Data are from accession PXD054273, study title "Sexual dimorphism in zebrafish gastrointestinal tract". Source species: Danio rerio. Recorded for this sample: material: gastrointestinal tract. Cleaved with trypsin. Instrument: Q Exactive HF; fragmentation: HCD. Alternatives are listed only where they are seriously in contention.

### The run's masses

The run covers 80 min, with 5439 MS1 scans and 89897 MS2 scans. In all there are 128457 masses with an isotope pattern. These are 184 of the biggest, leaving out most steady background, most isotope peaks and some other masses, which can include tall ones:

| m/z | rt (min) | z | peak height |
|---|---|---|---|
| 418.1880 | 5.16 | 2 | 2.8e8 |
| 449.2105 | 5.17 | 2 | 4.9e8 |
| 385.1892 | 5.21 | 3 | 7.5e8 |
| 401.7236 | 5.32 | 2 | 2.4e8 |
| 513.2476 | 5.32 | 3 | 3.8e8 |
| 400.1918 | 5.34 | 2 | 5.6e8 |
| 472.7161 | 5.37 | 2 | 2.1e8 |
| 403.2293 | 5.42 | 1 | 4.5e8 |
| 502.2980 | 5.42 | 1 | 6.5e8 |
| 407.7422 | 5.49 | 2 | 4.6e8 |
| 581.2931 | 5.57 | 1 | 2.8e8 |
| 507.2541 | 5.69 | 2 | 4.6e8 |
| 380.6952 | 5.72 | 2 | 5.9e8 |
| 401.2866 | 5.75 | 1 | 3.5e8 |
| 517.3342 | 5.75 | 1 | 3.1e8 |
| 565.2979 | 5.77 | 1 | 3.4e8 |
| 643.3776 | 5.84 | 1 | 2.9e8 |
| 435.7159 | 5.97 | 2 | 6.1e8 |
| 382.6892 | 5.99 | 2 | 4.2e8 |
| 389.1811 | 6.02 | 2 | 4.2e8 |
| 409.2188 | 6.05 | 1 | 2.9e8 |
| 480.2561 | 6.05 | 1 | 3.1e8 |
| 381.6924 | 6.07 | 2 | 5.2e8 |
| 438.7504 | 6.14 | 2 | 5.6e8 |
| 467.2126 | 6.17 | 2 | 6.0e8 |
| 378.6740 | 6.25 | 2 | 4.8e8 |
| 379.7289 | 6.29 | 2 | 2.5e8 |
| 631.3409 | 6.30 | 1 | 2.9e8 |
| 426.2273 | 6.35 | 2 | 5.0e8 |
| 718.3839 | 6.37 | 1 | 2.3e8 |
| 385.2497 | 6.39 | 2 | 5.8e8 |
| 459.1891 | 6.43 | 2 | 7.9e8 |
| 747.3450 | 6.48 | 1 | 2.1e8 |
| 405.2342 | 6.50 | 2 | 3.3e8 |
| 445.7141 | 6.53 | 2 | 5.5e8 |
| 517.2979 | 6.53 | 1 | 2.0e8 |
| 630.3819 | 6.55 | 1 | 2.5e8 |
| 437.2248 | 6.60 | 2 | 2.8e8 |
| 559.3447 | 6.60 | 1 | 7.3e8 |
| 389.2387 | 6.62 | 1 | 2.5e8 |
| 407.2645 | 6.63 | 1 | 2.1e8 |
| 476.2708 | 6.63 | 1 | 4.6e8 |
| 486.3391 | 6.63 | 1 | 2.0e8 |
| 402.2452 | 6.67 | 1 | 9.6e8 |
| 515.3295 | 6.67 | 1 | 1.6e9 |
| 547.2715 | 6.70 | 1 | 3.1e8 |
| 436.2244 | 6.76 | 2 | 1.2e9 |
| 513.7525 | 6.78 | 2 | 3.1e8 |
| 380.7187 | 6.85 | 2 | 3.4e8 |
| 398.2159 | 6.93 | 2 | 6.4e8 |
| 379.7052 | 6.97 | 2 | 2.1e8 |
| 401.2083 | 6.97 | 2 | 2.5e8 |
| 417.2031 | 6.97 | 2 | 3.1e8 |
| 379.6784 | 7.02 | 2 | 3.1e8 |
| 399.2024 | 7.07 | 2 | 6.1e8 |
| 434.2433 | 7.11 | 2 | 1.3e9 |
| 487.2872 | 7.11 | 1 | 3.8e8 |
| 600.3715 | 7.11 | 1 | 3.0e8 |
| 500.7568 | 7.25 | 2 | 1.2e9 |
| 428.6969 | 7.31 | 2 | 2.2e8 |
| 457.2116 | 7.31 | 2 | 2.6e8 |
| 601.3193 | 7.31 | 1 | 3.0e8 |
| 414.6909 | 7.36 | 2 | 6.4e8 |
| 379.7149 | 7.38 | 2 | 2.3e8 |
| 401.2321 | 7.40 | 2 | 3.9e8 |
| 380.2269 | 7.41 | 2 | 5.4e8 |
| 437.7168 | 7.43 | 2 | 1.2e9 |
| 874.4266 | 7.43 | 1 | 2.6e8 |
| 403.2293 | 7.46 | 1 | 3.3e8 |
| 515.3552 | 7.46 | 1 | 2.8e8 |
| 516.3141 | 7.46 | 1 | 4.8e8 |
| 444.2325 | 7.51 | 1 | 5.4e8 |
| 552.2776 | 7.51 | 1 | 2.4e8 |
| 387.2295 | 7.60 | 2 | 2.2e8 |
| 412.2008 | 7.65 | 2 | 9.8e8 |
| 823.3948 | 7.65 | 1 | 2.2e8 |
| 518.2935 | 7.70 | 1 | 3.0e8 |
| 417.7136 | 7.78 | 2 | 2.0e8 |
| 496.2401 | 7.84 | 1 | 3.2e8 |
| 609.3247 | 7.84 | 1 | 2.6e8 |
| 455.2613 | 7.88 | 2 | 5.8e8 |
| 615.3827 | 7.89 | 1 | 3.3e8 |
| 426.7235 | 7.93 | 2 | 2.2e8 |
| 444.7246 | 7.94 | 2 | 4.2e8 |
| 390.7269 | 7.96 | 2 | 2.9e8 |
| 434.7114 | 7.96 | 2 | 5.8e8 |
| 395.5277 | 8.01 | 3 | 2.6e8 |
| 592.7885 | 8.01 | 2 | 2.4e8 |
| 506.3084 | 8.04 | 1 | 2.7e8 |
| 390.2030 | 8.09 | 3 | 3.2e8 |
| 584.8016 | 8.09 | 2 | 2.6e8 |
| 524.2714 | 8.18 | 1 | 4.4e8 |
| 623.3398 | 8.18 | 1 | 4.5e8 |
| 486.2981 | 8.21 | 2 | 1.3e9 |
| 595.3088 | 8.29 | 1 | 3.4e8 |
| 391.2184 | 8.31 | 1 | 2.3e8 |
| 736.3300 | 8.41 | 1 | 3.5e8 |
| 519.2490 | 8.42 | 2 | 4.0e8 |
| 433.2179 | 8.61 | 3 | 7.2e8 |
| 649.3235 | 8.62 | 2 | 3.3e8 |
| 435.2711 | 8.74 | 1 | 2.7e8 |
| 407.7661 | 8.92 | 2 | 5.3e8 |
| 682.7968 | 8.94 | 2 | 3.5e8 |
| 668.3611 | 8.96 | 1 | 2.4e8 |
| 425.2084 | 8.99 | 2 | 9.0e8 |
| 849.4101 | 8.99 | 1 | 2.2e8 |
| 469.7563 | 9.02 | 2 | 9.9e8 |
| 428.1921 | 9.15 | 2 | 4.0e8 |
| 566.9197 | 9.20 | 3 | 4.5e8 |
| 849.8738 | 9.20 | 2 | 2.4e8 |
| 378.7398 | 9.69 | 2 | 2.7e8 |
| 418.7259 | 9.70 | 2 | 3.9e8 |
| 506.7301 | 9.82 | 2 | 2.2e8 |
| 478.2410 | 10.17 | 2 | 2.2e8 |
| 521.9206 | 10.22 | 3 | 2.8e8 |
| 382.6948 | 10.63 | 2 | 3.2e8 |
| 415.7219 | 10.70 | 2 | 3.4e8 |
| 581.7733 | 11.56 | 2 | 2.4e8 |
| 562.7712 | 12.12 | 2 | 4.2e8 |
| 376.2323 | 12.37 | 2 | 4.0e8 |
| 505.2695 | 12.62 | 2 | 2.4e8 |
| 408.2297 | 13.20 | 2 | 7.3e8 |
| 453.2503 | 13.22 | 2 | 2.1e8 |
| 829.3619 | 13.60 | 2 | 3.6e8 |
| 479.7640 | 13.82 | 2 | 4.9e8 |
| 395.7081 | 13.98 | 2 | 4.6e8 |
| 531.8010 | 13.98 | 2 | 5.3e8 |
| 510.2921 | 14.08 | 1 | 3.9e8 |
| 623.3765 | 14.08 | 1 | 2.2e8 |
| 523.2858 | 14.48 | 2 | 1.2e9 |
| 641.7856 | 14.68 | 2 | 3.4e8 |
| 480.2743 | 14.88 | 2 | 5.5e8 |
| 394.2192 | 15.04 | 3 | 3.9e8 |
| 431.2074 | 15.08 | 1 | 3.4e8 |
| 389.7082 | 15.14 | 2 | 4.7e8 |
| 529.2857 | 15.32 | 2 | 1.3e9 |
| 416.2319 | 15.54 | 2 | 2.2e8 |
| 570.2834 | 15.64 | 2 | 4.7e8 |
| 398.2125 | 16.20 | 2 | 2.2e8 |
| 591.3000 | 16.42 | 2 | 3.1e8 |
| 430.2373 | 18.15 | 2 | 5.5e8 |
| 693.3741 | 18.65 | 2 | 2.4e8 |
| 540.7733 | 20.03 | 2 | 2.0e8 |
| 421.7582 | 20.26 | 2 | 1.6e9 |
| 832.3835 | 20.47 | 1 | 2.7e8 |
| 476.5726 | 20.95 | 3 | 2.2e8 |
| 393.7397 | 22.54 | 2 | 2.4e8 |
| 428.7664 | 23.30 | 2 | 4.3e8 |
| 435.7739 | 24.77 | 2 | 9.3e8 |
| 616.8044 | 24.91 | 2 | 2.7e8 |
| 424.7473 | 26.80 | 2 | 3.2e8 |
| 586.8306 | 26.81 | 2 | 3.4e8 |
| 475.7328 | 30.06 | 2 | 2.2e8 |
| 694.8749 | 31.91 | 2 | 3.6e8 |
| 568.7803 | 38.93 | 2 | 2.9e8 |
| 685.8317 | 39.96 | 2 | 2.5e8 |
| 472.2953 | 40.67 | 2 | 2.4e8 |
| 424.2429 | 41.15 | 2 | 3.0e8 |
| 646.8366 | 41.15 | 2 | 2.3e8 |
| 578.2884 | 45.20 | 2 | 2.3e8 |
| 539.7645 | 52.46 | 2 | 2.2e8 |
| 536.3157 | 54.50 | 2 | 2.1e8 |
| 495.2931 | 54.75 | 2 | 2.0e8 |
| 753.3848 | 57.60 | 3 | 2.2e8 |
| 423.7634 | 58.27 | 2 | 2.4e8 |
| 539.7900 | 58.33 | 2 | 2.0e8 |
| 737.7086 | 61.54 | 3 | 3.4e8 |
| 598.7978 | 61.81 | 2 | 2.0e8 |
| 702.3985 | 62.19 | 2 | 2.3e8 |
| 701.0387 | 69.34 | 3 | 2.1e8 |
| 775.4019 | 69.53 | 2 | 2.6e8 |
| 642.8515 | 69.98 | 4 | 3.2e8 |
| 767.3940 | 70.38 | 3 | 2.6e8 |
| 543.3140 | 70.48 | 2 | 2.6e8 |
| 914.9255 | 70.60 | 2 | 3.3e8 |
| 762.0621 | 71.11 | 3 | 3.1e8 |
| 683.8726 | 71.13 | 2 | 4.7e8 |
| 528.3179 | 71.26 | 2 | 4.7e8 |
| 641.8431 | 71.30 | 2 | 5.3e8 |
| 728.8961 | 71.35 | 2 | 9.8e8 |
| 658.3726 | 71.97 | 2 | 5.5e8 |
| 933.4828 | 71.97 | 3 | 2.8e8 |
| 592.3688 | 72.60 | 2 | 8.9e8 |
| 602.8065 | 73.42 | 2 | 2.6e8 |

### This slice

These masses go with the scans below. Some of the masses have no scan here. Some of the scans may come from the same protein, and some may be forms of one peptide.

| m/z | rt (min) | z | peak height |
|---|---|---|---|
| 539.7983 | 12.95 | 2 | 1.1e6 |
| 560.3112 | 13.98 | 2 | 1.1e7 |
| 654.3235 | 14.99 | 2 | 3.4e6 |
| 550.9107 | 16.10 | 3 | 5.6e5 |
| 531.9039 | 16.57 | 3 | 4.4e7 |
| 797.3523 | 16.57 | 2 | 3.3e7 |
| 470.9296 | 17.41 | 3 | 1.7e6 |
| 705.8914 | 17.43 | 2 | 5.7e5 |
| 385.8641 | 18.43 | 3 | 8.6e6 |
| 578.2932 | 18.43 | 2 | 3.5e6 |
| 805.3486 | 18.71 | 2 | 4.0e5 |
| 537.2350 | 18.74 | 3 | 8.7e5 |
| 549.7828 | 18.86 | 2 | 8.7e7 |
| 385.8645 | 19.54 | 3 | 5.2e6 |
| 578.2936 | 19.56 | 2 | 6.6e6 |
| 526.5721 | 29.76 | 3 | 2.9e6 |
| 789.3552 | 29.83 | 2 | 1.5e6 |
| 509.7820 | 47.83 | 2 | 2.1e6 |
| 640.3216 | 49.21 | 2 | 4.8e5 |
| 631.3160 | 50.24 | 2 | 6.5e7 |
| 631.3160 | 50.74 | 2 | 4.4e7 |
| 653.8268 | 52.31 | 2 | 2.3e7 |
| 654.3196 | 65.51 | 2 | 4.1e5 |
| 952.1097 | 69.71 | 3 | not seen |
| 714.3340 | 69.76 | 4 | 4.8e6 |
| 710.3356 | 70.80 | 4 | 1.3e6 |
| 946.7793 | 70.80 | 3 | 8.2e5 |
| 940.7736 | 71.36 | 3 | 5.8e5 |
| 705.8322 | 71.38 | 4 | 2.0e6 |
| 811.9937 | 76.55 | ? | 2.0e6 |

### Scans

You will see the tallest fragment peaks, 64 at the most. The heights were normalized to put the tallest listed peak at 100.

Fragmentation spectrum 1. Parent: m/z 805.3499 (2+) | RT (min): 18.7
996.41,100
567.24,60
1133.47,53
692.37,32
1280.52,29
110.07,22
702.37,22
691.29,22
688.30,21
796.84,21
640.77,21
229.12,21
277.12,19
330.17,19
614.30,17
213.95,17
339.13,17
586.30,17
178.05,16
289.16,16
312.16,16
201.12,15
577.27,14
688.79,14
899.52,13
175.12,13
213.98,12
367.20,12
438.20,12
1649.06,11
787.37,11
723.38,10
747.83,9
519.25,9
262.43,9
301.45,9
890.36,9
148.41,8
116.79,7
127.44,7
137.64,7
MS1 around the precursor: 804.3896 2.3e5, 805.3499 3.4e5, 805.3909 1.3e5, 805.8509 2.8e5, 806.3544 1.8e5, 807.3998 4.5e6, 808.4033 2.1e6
Hits:
* DLTFHGEM[+31.9898]QTENR	85%
From: Sucrase-isomaltase, intestinal (si, A0AC58HWA7)
Peaks accounted for: immonium H (110.07) | y1 (175.12) | a2 (201.12) | b2 (229.12) | y2 (289.16) | b3-18 (312.16) | b3 (330.17) | y4 (519.25) | y9^2 (567.24) | b5 (614.30) | y10^2 (640.77) | y11^2 (691.29) | y12^2 (747.83) | precursor-17^2 (796.84) | y8 (996.41) | y9 (1133.47)

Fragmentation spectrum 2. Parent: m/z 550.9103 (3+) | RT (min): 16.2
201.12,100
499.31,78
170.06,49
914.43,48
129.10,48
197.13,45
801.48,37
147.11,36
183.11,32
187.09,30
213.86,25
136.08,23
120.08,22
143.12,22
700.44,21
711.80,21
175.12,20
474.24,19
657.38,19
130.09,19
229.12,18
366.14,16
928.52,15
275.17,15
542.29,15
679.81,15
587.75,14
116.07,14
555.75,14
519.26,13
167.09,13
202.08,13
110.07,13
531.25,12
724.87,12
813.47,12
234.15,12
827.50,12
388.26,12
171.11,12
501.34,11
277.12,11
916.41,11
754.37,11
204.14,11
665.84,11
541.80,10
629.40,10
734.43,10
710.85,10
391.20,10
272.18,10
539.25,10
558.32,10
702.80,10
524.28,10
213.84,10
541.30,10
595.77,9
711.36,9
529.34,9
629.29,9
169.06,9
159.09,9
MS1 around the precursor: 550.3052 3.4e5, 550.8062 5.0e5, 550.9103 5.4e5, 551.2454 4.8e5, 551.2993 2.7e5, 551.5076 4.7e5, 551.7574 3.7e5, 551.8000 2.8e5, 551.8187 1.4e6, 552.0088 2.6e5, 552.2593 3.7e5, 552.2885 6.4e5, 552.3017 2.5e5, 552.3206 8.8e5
Hits: unassigned

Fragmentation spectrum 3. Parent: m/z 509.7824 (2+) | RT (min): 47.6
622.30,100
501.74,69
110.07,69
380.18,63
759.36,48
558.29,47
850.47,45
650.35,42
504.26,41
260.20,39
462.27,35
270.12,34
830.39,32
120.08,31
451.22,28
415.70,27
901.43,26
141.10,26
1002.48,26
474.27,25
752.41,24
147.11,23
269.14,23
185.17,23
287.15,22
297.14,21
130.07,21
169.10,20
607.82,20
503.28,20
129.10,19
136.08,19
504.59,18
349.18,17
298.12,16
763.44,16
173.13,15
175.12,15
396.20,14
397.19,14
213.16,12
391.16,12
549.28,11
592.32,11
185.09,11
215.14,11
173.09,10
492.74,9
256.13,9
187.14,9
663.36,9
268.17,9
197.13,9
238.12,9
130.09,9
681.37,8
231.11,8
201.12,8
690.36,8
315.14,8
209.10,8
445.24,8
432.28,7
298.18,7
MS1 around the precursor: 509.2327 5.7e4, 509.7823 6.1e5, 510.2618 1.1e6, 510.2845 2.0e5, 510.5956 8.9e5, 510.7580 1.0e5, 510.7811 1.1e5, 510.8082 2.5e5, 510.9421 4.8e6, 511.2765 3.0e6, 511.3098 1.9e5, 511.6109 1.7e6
Hits:
* APSLFGADIK	99%
From: Sucrase-isomaltase, intestinal (si, A0AC58HWA7)
Peaks accounted for: immonium F (120.08) | y1-18 (129.10) | y1-17 (130.09) | a2 (141.10) | y1 (147.11) | b2 (169.10) | b3-18 (238.12) | b3 (256.13) | y2 (260.20) | int. PSL (298.18) | int. FGAD (391.16) | int. PSLF (445.24) | y9^2 (474.27) | y5 (503.28) | y6 (650.35) | y7 (763.44) | y8 (850.47)

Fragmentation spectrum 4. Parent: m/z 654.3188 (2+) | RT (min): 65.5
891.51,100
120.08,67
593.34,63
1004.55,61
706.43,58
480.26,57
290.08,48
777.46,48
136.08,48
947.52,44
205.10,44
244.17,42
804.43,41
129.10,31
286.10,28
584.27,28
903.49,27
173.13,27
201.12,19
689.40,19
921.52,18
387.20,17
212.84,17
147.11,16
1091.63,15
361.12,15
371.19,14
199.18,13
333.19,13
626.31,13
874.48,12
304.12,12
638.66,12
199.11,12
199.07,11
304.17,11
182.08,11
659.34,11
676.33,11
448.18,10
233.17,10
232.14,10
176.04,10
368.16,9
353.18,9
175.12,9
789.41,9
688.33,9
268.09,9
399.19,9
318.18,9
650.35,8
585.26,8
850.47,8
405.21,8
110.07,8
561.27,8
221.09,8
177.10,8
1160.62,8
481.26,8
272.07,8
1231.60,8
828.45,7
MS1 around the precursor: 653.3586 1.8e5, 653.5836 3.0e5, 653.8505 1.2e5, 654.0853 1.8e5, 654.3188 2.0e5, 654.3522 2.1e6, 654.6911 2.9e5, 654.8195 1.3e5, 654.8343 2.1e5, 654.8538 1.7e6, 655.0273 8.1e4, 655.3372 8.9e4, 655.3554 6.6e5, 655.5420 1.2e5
Relative to scan 3, this peptide measures about 289.07 Da heavier. Recurring here: that scan's y1, y6 and y8.
Hits:
* [+27.9949]-M[+15.9949]NAPSLFGADIK	70%
From: Sucrase-isomaltase, intestinal (si, A0AC58HWA7), if the peptide is right
Peaks accounted for: immonium F (120.08) | y1-18 (129.10) | y1 (147.11) | b1 (176.04) | b2-18 (272.07) | b2 (290.08) | b3 (361.12) | y6 (650.35) | y8 (850.47) | y9 (947.52)

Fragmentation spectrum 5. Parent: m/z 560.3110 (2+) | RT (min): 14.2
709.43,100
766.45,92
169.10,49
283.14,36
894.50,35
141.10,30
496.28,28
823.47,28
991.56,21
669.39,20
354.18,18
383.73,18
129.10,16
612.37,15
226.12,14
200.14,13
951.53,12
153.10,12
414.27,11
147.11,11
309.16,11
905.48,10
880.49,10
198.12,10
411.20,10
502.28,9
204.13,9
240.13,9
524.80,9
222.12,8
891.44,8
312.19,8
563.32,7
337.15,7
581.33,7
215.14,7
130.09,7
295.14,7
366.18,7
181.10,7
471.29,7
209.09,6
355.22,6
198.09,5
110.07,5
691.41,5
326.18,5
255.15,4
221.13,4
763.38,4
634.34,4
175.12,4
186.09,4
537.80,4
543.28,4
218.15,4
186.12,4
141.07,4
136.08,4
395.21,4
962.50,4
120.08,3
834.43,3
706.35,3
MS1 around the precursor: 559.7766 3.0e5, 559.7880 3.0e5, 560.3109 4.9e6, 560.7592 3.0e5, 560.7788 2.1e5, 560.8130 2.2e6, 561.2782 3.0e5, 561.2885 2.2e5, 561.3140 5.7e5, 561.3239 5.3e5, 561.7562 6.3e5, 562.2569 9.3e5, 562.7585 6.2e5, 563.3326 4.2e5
Hits:
* [+57.0215]-APANPPTGPLK	25%
From: Sucrase-isomaltase, intestinal (si, A0AC58HWA7), if the peptide is right
Peaks accounted for: y1-18 (129.10) | y1-17 (130.09) | y1 (147.11) | a2 (198.12) | b2 (226.12) | int. PAN (283.14) | int. NPP (309.16) | y7^2 (355.22) | b4 (411.20) | y4 (414.27) | y10^2 (496.28) | int. PPTGPL (563.32) | y6 (612.37) | y7-18 (691.41) | b7 (706.35) | y7 (709.43) | b8 (763.38) | y8 (823.47) | y9 (894.50) | y10 (991.56)

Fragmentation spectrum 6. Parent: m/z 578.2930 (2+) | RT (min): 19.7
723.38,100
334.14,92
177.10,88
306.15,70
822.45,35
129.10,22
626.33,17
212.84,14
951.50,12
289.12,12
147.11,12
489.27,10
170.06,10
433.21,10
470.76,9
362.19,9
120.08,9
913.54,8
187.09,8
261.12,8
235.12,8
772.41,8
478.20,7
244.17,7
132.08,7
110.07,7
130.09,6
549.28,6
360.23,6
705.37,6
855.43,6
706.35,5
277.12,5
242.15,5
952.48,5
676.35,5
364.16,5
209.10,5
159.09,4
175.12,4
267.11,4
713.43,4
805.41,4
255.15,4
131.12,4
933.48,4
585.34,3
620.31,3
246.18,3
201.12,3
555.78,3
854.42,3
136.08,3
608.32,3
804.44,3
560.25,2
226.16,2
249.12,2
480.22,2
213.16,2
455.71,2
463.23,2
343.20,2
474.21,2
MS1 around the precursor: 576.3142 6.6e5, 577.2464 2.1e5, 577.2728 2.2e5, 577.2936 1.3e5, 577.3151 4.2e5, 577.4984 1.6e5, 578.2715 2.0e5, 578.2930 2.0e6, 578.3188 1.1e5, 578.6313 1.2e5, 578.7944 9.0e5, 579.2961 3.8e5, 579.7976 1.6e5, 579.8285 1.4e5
Hits:
* [+57.0215]-FEVPHENVK	85%
From: Sucrase-isomaltase, intestinal (si, A0AC58HWA7)
Peaks accounted for: immonium H (110.07) | immonium F (120.08) | y1-18 (129.10) | y1-17 (130.09) | y1 (147.11) | a1 (177.10) | int. PH (235.12) | y2 (246.18) | a2 (306.15) | b2 (334.14) | y3-17 (343.20) | y3 (360.23) | y6^2 (362.19) | int. PHE (364.16) | b3 (433.21) | b7^2 (455.71) | int. EVPH (463.23) | int. PHEN (478.20) | int. HENV (480.22) | y4 (489.27) | y5-18 (608.32) | y5 (626.33) | y6-18 (705.37) | y6-17 (706.35) | y6 (723.38) | y7-18 (804.44) | y7 (822.45) | y8-18 (933.48) | y8 (951.50)

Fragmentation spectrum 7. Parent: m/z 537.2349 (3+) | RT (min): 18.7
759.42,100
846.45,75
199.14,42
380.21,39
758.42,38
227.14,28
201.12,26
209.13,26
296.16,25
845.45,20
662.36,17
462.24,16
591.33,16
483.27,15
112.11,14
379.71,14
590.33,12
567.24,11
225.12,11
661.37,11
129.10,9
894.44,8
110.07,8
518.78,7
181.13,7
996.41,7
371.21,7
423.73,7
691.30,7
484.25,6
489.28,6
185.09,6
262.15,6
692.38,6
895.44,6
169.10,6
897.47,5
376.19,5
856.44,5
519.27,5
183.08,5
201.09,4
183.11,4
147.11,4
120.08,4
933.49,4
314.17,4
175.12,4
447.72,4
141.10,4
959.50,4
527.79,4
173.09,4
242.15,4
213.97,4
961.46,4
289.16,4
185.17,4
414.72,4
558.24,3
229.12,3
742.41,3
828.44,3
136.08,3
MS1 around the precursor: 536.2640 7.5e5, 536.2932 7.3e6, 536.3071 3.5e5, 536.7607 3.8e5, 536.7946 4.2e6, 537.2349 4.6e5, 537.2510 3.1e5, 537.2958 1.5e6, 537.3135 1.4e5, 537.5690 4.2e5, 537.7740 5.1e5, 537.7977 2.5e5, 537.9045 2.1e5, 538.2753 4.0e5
Hits:
* DLTFHGEM[+31.9898]QTENR	30%
From: Sucrase-isomaltase, intestinal (si, A0AC58HWA7), if the peptide is right
Peaks accounted for: immonium H (110.07) | immonium F (120.08) | y1 (175.12) | a2 (201.12) | b2 (229.12) | y2 (289.16) | y9-18^2 (558.24) | y9^2 (567.24) | y11^2 (691.30) | y8 (996.41)

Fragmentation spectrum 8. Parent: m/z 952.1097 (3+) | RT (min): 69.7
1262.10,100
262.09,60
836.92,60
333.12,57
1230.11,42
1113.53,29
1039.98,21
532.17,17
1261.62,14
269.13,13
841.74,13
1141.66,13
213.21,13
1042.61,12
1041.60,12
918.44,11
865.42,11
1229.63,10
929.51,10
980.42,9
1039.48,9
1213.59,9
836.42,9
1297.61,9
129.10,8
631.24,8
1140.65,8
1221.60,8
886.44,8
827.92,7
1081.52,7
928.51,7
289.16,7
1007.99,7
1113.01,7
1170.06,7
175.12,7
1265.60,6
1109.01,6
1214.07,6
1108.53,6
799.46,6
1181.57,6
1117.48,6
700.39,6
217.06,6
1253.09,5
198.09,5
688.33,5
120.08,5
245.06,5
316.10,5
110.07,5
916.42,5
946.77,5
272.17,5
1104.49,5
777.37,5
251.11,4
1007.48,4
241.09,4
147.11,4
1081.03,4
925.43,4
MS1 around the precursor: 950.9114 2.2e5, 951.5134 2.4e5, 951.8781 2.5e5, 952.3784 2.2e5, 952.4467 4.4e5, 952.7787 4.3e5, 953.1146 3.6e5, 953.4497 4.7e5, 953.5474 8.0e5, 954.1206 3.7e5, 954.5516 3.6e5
Hits:
* M[+15.9949]NAPSLFGADIKDLTFHGEM[+15.9949]QTENR	90%
From: Sucrase-isomaltase, intestinal (si, A0AC58HWA7)
Peaks accounted for: immonium H (110.07) | immonium F (120.08) | y1 (175.12) | b2-64 (198.09) | b2-17 (245.06) | b2 (262.09) | b3-64 (269.13) | y2 (289.16) | b3-17 (316.10) | b3 (333.12) | b7 (777.37) | y8 (980.42) | y18^2 (1039.48) | y18^2 13C (1039.98) | b20^2 (1104.49) | y19^2 (1113.01) | y9 (1117.48) | y22-17^2 (1253.09) | b12 (1261.62)

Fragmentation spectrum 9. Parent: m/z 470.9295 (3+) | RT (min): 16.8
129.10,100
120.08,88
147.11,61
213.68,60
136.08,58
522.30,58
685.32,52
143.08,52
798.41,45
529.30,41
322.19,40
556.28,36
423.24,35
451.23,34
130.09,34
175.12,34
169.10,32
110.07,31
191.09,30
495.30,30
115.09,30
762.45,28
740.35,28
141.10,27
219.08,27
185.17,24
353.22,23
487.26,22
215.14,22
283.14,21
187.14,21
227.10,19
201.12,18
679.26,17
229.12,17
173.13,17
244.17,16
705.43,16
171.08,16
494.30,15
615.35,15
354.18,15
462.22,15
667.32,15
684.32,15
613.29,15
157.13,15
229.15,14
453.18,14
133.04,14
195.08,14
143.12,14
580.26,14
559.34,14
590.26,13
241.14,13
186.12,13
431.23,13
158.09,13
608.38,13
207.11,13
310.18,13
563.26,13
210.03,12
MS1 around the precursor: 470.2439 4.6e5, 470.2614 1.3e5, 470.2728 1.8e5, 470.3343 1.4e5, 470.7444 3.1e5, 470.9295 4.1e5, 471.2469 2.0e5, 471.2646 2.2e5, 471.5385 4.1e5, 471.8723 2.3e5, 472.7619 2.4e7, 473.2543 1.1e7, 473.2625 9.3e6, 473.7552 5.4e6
Hits:
* APANPPTGPLK[+57.0215]YK	90%
From: Sucrase-isomaltase, intestinal (si, A0AC58HWA7)
Peaks accounted for: y1-18 (129.10) | y1-17 (130.09) | immonium Y (136.08) | a2 (141.10) | y1 (147.11) | b2 (169.10) | int. PAN (283.14) | y2 (310.18) | y5^2 (353.22) | b4 (354.18) | a5 (423.24) | b5 (451.23) | y3 (495.30) | y9^2 (529.30) | y4 (608.38) | y5 (705.43) | y6 (762.45)

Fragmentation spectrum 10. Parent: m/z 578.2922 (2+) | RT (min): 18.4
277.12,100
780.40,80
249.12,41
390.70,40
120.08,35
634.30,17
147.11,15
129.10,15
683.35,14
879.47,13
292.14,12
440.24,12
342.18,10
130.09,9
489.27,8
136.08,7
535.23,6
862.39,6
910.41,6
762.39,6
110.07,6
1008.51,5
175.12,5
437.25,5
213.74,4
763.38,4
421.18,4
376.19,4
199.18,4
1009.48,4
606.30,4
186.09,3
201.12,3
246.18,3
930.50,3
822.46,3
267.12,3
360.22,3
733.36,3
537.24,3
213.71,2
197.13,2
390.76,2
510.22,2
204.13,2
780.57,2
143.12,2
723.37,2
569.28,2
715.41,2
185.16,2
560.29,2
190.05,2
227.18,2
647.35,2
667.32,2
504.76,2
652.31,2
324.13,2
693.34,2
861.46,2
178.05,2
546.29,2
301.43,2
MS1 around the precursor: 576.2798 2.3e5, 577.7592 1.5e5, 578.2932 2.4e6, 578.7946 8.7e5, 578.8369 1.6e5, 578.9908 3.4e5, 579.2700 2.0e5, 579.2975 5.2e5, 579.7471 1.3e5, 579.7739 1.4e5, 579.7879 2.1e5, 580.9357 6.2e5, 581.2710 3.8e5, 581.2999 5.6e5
The same precursor as scan 6. A modification may sit on another residue here, which would move the fragments between the two sites. Shared peaks include scan 6's y1, y2, y3 and y4.
Hits:
* FEVPH[+57.0215]ENVK	70%
From: Sucrase-isomaltase, intestinal (si, A0AC58HWA7), if the peptide is right
Peaks accounted for: immonium H (110.07) | immonium F (120.08) | y1-18 (129.10) | y1-17 (130.09) | y1 (147.11) | int. VP (197.13) | y2 (246.18) | a2 (249.12) | b2 (277.12) | int. PH[+57.0215] (292.14) | int. H[+57.0215]E (324.13) | y5^2 (342.18) | y3 (360.22) | b3 (376.19) | y6^2 (390.70) | int. PH[+57.0215]E (421.18) | y7^2 (440.24) | y4 (489.27) | y8^2 (504.76) | int. PH[+57.0215]EN (535.23) | int. H[+57.0215]ENV (537.24) | precursor-18^2 (569.28) | int. PH[+57.0215]ENV (634.30) | b5 (667.32) | y5 (683.35) | y6-18 (762.39) | y6-17 (763.38) | y6 (780.40) | y7-18 (861.46) | y7 (879.47) | b7 (910.41) | y8 (1008.51) | b8 (1009.48)

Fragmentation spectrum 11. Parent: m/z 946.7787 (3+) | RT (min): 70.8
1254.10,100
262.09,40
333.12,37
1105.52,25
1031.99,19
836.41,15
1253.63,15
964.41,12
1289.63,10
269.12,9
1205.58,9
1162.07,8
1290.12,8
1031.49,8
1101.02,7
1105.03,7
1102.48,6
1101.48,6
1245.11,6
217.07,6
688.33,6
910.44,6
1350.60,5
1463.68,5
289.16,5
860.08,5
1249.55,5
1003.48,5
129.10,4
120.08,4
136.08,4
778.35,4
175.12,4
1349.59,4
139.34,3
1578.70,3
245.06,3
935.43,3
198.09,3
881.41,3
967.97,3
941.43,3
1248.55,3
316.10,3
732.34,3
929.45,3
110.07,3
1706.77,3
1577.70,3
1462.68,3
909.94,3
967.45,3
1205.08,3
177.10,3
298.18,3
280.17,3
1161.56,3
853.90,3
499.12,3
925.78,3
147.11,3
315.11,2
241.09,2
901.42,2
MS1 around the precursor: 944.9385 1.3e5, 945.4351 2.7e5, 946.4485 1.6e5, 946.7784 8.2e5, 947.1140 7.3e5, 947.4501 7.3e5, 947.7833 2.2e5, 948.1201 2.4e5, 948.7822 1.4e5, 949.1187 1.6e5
Relative to scan 8, the neutral mass is about 15.99 Da lighter. Shared peaks include scan 8's b2, b3, y1 and y2. Moved by the same mass, divided by the ion's charge: that scan's y8 to 964.41, y9 to 1101.48, y18^2 to 1031.49, y19^2 to 1105.03.
Hits:
* M[+15.9949]NAPSLFGADIKDLTFHGEMQTENR	99%
From: Sucrase-isomaltase, intestinal (si, A0AC58HWA7)
Peaks accounted for: immonium H (110.07) | immonium F (120.08) | y1 (175.12) | b2-64 (198.09) | b2-17 (245.06) | b2 (262.09) | b3-64 (269.12) | int. PSL-18 (280.17) | y2 (289.16) | int. PSL (298.18) | b3-18 (315.11) | b3-17 (316.10) | b3 (333.12) | y6 (778.35) | y15-17^2 (901.42) | y15^2 (909.94) | y15^2 13C (910.44) | b17-17^2 (929.45) | y8 (964.41) | y16^2 (967.45) | y18^2 (1031.49) | y9 (1101.48) | y9 13C (1102.48) | y19^2 (1105.03) | y20^2 (1161.56) | y21^2 (1205.08) | y10 (1248.55) | y10 13C (1249.55) | y11 (1349.59) | y11 13C (1350.60) | y12 (1462.68) | y12 13C (1463.68) | y13 (1577.70) | y13 13C (1578.70)

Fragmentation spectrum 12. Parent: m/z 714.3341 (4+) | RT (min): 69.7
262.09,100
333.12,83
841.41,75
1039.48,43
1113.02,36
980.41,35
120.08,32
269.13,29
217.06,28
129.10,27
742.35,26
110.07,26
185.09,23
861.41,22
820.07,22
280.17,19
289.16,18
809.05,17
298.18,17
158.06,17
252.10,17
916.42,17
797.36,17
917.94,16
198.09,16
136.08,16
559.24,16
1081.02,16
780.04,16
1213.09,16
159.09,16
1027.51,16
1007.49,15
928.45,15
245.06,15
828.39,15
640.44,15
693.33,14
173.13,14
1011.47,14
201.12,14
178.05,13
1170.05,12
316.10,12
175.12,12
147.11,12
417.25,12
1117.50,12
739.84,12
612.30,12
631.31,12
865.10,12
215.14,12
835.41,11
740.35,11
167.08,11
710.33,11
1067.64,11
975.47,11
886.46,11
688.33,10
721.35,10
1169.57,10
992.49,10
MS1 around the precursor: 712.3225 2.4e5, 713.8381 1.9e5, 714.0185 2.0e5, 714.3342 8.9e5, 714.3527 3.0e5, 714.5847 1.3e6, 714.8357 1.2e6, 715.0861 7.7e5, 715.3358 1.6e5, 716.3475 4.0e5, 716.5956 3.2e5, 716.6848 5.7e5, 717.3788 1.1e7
Same neutral mass as scan 8, in a different charge state and at about the same time. Shared peaks include that scan's b2, b3, y1, y2, y8, y18^2 and y19^2.
Hits:
* M[+15.9949]NAPSLFGADIKDLTFHGEM[+15.9949]QTENR	99%
From: Sucrase-isomaltase, intestinal (si, A0AC58HWA7)
Peaks accounted for: immonium H (110.07) | immonium F (120.08) | int. PS-18 (167.08) | int. SL-28 (173.13) | y1 (175.12) | int. PS (185.09) | b2-64 (198.09) | int. SL (201.12) | int. LT (215.14) | b2-17 (245.06) | b2 (262.09) | b3-64 (269.13) | int. PSL-18 (280.17) | y2 (289.16) | int. PSL (298.18) | b3-17 (316.10) | b3 (333.12) | y9^2 (559.24) | y15^3 (612.30) | b12^2 (631.31) | y18^3 (693.33) | y12^2 (739.84) | y19^3 (742.35) | y20^3 (780.04) | y13^2 (797.36) | y21^3 (809.05) | y22^3 (841.41) | y14^2 (861.41) | y23^3 (865.10) | y8-64 (916.42) | y15^2 (917.94) | y16^2 (975.47) | y8 (980.41) | y18-64^2 (1007.49) | y18^2 (1039.48) | y19-64^2 (1081.02) | y19^2 (1113.02) | y20^2 (1169.57) | y21^2 (1213.09)

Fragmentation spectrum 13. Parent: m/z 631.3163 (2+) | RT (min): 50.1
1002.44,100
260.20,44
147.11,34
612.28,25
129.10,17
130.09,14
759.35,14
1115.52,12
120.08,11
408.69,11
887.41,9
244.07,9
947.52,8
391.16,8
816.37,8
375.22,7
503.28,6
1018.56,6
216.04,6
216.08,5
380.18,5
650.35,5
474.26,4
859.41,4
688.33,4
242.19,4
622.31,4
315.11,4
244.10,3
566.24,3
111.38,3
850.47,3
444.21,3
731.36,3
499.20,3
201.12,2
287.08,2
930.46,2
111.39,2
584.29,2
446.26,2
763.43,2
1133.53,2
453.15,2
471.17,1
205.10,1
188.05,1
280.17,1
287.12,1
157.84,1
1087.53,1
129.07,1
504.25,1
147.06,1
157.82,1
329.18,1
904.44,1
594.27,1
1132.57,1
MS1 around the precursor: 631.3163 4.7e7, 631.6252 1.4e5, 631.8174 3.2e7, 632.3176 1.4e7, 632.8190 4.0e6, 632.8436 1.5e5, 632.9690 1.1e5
Hits: none found

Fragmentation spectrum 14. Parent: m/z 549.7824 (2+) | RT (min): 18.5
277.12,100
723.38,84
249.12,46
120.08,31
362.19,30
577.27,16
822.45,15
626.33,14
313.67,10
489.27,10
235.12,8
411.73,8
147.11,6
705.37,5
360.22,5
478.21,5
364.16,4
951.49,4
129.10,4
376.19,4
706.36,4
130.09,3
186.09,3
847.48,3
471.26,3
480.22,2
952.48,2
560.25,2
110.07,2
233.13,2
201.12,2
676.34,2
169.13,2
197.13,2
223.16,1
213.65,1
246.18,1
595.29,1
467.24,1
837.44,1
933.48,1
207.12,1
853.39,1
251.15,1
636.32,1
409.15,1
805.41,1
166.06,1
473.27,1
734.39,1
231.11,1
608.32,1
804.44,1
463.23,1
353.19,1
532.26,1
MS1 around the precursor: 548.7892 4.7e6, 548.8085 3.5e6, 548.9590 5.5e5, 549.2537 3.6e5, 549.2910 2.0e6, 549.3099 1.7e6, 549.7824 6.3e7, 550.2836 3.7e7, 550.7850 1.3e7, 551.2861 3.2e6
Relative to scan 6, this peptide measures about 57.02 Da lighter. Shared peaks include scan 6's y2, y3, y4, y5, y6, y6^2, y7 and y8. Moved by the same mass: scan 6's b2 to 277.12, b3 to 376.19.
Hits:
* FEVPHENVK	99%
From: Sucrase-isomaltase, intestinal (si, A0AC58HWA7)
Peaks accounted for: immonium H (110.07) | immonium F (120.08) | y1-18 (129.10) | y1-17 (130.09) | y1 (147.11) | int. VP-28 (169.13) | int. VP (197.13) | int. PH-28 (207.12) | int. PH (235.12) | y2 (246.18) | a2 (249.12) | b2 (277.12) | y5^2 (313.67) | y6-18^2 (353.19) | y3 (360.22) | y6^2 (362.19) | int. PHE (364.16) | b3 (376.19) | y7^2 (411.73) | int. EVPH (463.23) | y8-18^2 (467.24) | y4-18 (471.26) | int. PHEN (478.21) | int. HENV (480.22) | y4 (489.27) | int. PHENV (577.27) | y5-18 (608.32) | y5 (626.33) | y6-18 (705.37) | y6-17 (706.36) | y6 (723.38) | y7-18 (804.44) | y7 (822.45) | b7 (853.39) | y8-18 (933.48) | y8 (951.49)

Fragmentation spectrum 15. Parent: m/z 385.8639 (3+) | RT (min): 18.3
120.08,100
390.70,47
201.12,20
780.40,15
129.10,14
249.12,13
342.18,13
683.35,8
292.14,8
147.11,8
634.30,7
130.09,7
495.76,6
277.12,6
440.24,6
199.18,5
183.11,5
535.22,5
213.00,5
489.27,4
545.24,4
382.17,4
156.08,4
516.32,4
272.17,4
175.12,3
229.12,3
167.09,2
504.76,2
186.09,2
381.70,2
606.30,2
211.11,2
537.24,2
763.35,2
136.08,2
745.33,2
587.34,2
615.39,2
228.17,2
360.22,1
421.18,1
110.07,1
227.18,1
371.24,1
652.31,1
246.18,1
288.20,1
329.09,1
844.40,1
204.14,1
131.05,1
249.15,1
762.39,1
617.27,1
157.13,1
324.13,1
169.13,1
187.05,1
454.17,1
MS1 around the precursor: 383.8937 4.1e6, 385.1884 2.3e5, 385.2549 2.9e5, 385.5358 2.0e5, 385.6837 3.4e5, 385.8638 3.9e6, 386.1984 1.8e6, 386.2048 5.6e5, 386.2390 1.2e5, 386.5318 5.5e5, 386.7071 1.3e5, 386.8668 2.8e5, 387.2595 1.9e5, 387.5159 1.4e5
Same neutral mass as scan 6, at another charge. A modification may sit on another residue here, which would move the fragments between the two sites. Recurring here: scan 6's y1, y2, y3 and y4.
Hits:
* FEVPH[+57.0215]ENVK	75%
From: Sucrase-isomaltase, intestinal (si, A0AC58HWA7), if the peptide is right
Peaks accounted for: immonium H (110.07) | immonium F (120.08) | y1-18 (129.10) | y1-17 (130.09) | y1 (147.11) | int. EV-28 (201.12) | int. EV-18 (211.11) | y2-18 (228.17) | int. EV (229.12) | y2 (246.18) | a2 (249.12) | b2 (277.12) | int. PH[+57.0215] (292.14) | int. H[+57.0215]E (324.13) | y5^2 (342.18) | y3 (360.22) | y6-18^2 (381.70) | y6^2 (390.70) | int. PH[+57.0215]E (421.18) | y7^2 (440.24) | y4 (489.27) | y8-18^2 (495.76) | y8^2 (504.76) | int. PH[+57.0215]EN (535.22) | int. H[+57.0215]ENV (537.24) | int. PH[+57.0215]ENV (634.30) | y5 (683.35) | y6-18 (762.39) | y6 (780.40)

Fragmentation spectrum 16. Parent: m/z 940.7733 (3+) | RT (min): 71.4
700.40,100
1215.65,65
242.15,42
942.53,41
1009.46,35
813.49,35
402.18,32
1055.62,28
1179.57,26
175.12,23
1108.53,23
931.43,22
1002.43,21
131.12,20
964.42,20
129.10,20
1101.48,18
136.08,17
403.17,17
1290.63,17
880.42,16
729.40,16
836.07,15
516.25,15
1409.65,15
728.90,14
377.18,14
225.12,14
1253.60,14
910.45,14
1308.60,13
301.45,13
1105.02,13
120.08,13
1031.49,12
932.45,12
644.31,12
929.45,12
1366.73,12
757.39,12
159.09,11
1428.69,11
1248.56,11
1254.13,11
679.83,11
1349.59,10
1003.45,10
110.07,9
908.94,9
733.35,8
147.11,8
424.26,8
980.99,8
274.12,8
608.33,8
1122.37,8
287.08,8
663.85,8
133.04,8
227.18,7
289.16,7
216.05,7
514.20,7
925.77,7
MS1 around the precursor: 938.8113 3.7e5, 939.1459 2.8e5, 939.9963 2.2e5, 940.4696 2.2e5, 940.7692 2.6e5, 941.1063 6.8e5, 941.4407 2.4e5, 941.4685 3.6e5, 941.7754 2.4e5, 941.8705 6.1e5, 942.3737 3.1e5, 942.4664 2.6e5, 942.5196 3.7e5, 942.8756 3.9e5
Hits:
* M[+15.9949]NAPS[-18.0106]LFGADIKDLTFHGEMQTENR	25%
From: Sucrase-isomaltase, intestinal (si, A0AC58HWA7), if the peptide is right
Peaks accounted for: immonium H (110.07) | immonium F (120.08) | y1 (175.12) | y2 (289.16) | b13^2 (679.83) | y8 (964.42) | b10 (1002.43) | y18^2 (1031.49) | y9 (1101.48) | y19^2 (1105.02) | y10 (1248.56) | y11 (1349.59)

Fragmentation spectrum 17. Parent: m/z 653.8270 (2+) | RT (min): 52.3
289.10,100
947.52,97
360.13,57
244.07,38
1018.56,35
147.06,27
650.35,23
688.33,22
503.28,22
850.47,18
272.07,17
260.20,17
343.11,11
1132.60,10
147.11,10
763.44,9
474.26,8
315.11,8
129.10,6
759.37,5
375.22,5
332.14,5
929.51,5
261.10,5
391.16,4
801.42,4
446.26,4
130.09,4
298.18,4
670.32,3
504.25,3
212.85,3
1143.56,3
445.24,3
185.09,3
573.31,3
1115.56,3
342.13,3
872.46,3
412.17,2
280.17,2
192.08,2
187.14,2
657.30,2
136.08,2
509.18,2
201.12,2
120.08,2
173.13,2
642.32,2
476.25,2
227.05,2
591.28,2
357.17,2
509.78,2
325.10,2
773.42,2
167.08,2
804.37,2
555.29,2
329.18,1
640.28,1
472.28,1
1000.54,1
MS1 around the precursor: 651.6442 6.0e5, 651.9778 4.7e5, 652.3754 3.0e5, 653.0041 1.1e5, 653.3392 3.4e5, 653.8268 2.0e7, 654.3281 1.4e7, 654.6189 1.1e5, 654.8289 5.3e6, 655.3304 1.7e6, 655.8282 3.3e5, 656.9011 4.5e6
Hits: none found

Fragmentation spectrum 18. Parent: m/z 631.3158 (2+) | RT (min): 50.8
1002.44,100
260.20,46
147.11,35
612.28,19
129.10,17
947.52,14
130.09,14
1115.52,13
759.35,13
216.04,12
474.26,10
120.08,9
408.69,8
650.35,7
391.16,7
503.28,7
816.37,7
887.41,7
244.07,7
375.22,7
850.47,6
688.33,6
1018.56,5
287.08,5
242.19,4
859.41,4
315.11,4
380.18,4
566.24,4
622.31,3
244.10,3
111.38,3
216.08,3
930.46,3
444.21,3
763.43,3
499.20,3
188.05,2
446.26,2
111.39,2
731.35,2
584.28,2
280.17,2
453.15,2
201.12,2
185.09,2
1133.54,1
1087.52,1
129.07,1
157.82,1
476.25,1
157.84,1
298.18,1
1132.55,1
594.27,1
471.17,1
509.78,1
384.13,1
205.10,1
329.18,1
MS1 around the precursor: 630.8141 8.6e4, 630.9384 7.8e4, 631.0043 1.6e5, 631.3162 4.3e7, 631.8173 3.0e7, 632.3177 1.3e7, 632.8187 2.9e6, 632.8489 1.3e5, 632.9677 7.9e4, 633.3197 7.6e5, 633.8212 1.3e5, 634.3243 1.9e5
Hits: no confident match

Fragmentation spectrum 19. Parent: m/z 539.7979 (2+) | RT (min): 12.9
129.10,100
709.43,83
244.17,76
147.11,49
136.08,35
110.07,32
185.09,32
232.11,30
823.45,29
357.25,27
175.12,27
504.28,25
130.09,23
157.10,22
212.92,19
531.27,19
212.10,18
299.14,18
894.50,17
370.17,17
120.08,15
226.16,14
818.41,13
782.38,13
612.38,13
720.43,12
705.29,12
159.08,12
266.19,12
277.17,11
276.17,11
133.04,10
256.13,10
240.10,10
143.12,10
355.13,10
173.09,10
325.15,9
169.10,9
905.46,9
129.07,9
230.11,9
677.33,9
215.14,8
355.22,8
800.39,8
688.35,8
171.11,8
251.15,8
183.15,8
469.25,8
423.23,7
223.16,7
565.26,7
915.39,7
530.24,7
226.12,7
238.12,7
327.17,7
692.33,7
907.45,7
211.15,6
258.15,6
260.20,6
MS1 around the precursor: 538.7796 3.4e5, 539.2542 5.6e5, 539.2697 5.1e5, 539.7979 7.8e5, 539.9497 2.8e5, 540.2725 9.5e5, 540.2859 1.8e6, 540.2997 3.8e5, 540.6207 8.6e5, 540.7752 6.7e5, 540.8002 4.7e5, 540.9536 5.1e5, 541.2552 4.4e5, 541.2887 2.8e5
Hits:
* AP[+15.9949]ANPPTGPLK	90%
From: Sucrase-isomaltase, intestinal (si, A0AC58HWA7)
Peaks accounted for: y1-18 (129.10) | y1-17 (130.09) | y1 (147.11) | a2 (157.10) | b2 (185.09) | b3-18 (238.12) | b3 (256.13) | y2 (260.20) | int. P[+15.9949]AN (299.14) | y7^2 (355.22) | y3 (357.25) | b4 (370.17) | y10^2 (504.28) | y7 (709.43) | y9 (894.50)

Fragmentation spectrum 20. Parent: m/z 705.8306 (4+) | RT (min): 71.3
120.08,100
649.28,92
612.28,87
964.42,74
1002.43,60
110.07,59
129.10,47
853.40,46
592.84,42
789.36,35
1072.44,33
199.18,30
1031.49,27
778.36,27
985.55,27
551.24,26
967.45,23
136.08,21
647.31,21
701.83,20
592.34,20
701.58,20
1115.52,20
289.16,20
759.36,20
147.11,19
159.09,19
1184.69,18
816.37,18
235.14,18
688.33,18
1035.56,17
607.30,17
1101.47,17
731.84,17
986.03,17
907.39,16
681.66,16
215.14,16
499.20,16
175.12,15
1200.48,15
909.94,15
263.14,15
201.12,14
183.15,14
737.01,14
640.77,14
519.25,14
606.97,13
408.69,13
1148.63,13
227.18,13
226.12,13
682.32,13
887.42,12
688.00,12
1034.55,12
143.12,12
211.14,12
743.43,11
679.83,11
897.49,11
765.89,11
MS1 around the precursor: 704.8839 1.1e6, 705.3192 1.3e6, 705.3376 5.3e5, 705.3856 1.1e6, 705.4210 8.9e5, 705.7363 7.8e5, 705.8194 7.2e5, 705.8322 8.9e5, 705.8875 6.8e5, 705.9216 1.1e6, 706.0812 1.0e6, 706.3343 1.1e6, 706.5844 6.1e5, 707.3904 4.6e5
Against scan 11, this peptide measures about 18.02 Da lighter. Recurring here: that scan's y1, y2, y6, y8, y9, y15^2, y16^2 and y18^2.
Hits:
* M[+15.9949]NAPS[-18.0106]LFGADIKDLTFHGEMQTENR	80%
From: Sucrase-isomaltase, intestinal (si, A0AC58HWA7), if the peptide is right
Peaks accounted for: immonium H (110.07) | immonium F (120.08) | y1 (175.12) | int. LT (215.14) | y2 (289.16) | b5 (499.20) | y4 (519.25) | y9^2 (551.24) | y15^3 (606.97) | y15^3 13C (607.30) | b6 (612.28) | y5 (647.31) | b13^2 (679.83) | b19^3 (681.66) | y18^3 (688.00) | y18^3 13C (688.33) | precursor-17^4 (701.58) | precursor-17^4 13C (701.83) | y12^2 (731.84) | y19^3 (737.01) | b7 (759.36) | y6 (778.36) | y13^2 (789.36) | b8 (816.37) | y14^2 (853.40) | y7 (907.39) | y15^2 (909.94) | y8 (964.42) | y16^2 (967.45) | b10 (1002.43) | y18^2 (1031.49) | y9 (1101.47) | b11 (1115.52)

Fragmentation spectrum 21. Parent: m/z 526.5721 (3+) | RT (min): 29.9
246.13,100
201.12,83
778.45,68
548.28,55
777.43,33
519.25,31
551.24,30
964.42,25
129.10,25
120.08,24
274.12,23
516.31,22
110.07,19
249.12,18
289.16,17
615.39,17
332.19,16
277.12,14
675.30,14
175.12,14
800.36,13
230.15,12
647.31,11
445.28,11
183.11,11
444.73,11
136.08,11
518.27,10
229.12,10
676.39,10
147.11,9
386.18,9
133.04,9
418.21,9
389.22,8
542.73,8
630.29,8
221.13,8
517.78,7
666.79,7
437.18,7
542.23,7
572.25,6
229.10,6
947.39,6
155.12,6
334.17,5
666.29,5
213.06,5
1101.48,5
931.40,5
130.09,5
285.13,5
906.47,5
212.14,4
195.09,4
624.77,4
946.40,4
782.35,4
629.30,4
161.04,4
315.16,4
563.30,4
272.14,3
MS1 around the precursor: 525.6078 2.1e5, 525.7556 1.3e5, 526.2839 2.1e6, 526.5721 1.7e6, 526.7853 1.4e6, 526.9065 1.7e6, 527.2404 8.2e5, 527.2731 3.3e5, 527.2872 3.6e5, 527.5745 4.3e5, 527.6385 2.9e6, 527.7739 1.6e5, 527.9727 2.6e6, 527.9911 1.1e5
Compared with scan 1, this peptide measures about 31.99 Da lighter. Recurring here: scan 1's b2, y1, y2 and y4. Moved by the same mass, divided by the ion's charge: that scan's y8 to 964.42, y9 to 1101.48, y9^2 to 551.24, y10^2 to 624.77, y11^2 to 675.30.
Hits:
* DLTFHGEMQTENR	99%
From: Sucrase-isomaltase, intestinal (si, A0AC58HWA7)
Peaks accounted for: immonium H (110.07) | immonium F (120.08) | y1 (175.12) | a2 (201.12) | b2 (229.12) | y2-17 (272.14) | y2 (289.16) | y5-18^2 (315.16) | int. TFH (386.18) | y3 (418.21) | y4 (519.25) | y9-18^2 (542.23) | y9-17^2 (542.73) | y9^2 (551.24) | b10-17^2 (572.25) | y10^2 (624.77) | y5-18 (629.30) | y5-17 (630.29) | y5 (647.31) | y11-18^2 (666.29) | y11-18^2 13C (666.79) | y11^2 (675.30) | b7-18 (782.35) | b7 (800.36) | b8 (931.40) | y8-18 (946.40) | y8-17 (947.39) | y8 (964.42) | y9 (1101.48)

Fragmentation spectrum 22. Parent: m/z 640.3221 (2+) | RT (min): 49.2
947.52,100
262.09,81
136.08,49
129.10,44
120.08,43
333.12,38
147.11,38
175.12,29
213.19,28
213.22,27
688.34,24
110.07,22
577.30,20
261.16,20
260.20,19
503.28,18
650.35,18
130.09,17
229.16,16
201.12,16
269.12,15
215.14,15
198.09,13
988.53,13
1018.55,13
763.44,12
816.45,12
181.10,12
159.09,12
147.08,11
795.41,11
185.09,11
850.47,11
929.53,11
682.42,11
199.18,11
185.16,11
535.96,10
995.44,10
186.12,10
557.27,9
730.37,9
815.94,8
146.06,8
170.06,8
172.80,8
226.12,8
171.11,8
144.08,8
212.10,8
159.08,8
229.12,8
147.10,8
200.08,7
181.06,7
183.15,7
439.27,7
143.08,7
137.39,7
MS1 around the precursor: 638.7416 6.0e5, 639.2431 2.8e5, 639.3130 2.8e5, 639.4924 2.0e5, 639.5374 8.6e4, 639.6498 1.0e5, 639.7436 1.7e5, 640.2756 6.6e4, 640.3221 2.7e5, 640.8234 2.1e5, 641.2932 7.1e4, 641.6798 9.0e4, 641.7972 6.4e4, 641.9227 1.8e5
Compared with scan 3, this peptide measures about 261.08 Da heavier. Shared peaks include scan 3's y1, y2, y5, y6, y7 and y8.
Hits:
* M[+15.9949]NAPSLFGADIK	99%
From: Sucrase-isomaltase, intestinal (si, A0AC58HWA7)
Peaks accounted for: immonium F (120.08) | y1-18 (129.10) | y1-17 (130.09) | y1 (147.11) | b2-64 (198.09) | y2 (260.20) | b2 (262.09) | b3-64 (269.12) | b3 (333.12) | y5 (503.28) | y6 (650.35) | y7 (763.44) | y8 (850.47) | y9 (947.52)

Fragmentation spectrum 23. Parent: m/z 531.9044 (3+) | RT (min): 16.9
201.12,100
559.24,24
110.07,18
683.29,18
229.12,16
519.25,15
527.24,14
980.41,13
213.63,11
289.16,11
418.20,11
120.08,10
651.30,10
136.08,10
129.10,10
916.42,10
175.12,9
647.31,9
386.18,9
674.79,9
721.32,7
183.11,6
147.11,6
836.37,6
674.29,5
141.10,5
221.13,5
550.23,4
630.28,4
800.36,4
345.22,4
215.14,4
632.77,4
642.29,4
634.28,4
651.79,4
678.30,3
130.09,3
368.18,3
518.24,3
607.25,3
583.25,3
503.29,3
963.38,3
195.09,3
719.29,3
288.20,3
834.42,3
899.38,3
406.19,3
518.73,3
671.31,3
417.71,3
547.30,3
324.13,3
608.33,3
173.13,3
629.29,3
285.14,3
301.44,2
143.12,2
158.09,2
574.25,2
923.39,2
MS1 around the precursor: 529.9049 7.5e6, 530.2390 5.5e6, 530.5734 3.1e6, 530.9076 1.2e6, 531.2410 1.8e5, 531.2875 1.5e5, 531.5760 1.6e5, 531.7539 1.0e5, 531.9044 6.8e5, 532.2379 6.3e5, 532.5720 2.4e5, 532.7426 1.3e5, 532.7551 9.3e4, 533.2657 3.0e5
Compared with scan 21, this peptide measures about 16.00 Da heavier. The peaks in common include scan 21's b2, b7, y1, y2, y3, y4 and y5. Moved by the same mass, divided by the ion's charge: scan 21's y8 to 980.41, y9^2 to 559.24, y10^2 to 632.77, y11^2 to 683.29.
Hits:
* DLTFHGEM[+15.9949]QTENR	99%
From: Sucrase-isomaltase, intestinal (si, A0AC58HWA7)
Peaks accounted for: immonium H (110.07) | immonium F (120.08) | y1-17 (158.09) | y1 (175.12) | int. HG (195.09) | a2 (201.12) | int. LT (215.14) | b2 (229.12) | int. FH (285.14) | y2 (289.16) | int. HGE (324.13) | int. TFH (386.18) | y3 (418.20) | y4 (519.25) | y9-64^2 (527.24) | y9-18^2 (550.23) | y9^2 (559.24) | y5-18 (629.29) | y5-17 (630.28) | y10^2 (632.77) | y5 (647.31) | y11-64^2 (651.30) | b6 (671.31) | y11-18^2 (674.29) | y11-17^2 (674.79) | y11^2 (683.29) | b7 (800.36) | y8-64 (916.42) | y7 (923.39) | y8-17 (963.38) | y8 (980.41)

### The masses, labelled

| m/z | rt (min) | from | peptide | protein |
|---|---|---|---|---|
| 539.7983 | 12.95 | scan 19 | AP[+15.9949]ANPPTGPLK | Sucrase-isomaltase, intestinal (A0AC58HWA7) |
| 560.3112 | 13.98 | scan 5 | [+57.0215]-APANPPTGPLK (only a guess) | Sucrase-isomaltase, intestinal (A0AC58HWA7), if the peptide is right |
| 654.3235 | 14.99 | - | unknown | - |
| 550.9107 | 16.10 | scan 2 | unknown | - |
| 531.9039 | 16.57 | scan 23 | DLTFHGEM[+15.9949]QTENR | Sucrase-isomaltase, intestinal (A0AC58HWA7) |
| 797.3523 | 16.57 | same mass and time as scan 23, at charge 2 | DLTFHGEM[+15.9949]QTENR | Sucrase-isomaltase, intestinal (A0AC58HWA7) |
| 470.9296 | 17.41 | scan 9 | APANPPTGPLK[+57.0215]YK | Sucrase-isomaltase, intestinal (A0AC58HWA7) |
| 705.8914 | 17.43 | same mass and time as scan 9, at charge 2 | APANPPTGPLK[+57.0215]YK | Sucrase-isomaltase, intestinal (A0AC58HWA7) |
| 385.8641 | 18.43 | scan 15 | FEVPH[+57.0215]ENVK (uncertain) | Sucrase-isomaltase, intestinal (A0AC58HWA7), if the peptide is right |
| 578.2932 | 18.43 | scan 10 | FEVPH[+57.0215]ENVK (uncertain) | Sucrase-isomaltase, intestinal (A0AC58HWA7), if the peptide is right |
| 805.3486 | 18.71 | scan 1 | DLTFHGEM[+31.9898]QTENR | Sucrase-isomaltase, intestinal (A0AC58HWA7) |
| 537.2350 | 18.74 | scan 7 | DLTFHGEM[+31.9898]QTENR (only a guess) | Sucrase-isomaltase, intestinal (A0AC58HWA7), if the peptide is right |
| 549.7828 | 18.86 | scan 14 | FEVPHENVK | Sucrase-isomaltase, intestinal (A0AC58HWA7) |
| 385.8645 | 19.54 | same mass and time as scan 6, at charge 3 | [+57.0215]-FEVPHENVK | Sucrase-isomaltase, intestinal (A0AC58HWA7) |
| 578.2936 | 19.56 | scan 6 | [+57.0215]-FEVPHENVK | Sucrase-isomaltase, intestinal (A0AC58HWA7) |
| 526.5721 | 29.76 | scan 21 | DLTFHGEMQTENR | Sucrase-isomaltase, intestinal (A0AC58HWA7) |
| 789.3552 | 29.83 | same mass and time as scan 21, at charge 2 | DLTFHGEMQTENR | Sucrase-isomaltase, intestinal (A0AC58HWA7) |
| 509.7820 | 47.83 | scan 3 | APSLFGADIK | Sucrase-isomaltase, intestinal (A0AC58HWA7) |
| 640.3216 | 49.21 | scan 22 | M[+15.9949]NAPSLFGADIK | Sucrase-isomaltase, intestinal (A0AC58HWA7) |
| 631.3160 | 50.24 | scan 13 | unknown | - |
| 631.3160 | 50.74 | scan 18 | unknown | - |
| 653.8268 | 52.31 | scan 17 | unknown | - |
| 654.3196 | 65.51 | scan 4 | [+27.9949]-M[+15.9949]NAPSLFGADIK (uncertain) | Sucrase-isomaltase, intestinal (A0AC58HWA7), if the peptide is right |
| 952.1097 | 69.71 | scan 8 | M[+15.9949]NAPSLFGADIKDLTFHGEM[+15.9949]QTENR | Sucrase-isomaltase, intestinal (A0AC58HWA7) |
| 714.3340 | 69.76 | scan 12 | M[+15.9949]NAPSLFGADIKDLTFHGEM[+15.9949]QTENR | Sucrase-isomaltase, intestinal (A0AC58HWA7) |
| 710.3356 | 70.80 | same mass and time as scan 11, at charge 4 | M[+15.9949]NAPSLFGADIKDLTFHGEMQTENR | Sucrase-isomaltase, intestinal (A0AC58HWA7) |
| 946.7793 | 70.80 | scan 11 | M[+15.9949]NAPSLFGADIKDLTFHGEMQTENR | Sucrase-isomaltase, intestinal (A0AC58HWA7) |
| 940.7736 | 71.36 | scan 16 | M[+15.9949]NAPS[-18.0106]LFGADIKDLTFHGEMQTENR (only a guess) | Sucrase-isomaltase, intestinal (A0AC58HWA7), if the peptide is right |
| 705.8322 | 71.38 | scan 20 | M[+15.9949]NAPS[-18.0106]LFGADIKDLTFHGEMQTENR (uncertain) | Sucrase-isomaltase, intestinal (A0AC58HWA7), if the peptide is right |
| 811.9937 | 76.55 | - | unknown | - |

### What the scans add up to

- Scans 1, 3, 6, 8, 9, 11, 12, 14, 19, 21, 22 and 23: 7 peptides of Sucrase-isomaltase, intestinal (si, A0AC58HWA7). These scans cover residues 121-145 and 158-179 of its 1809 residues. Scans 4, 5, 7, 10, 15, 16 and 20 may belong here too.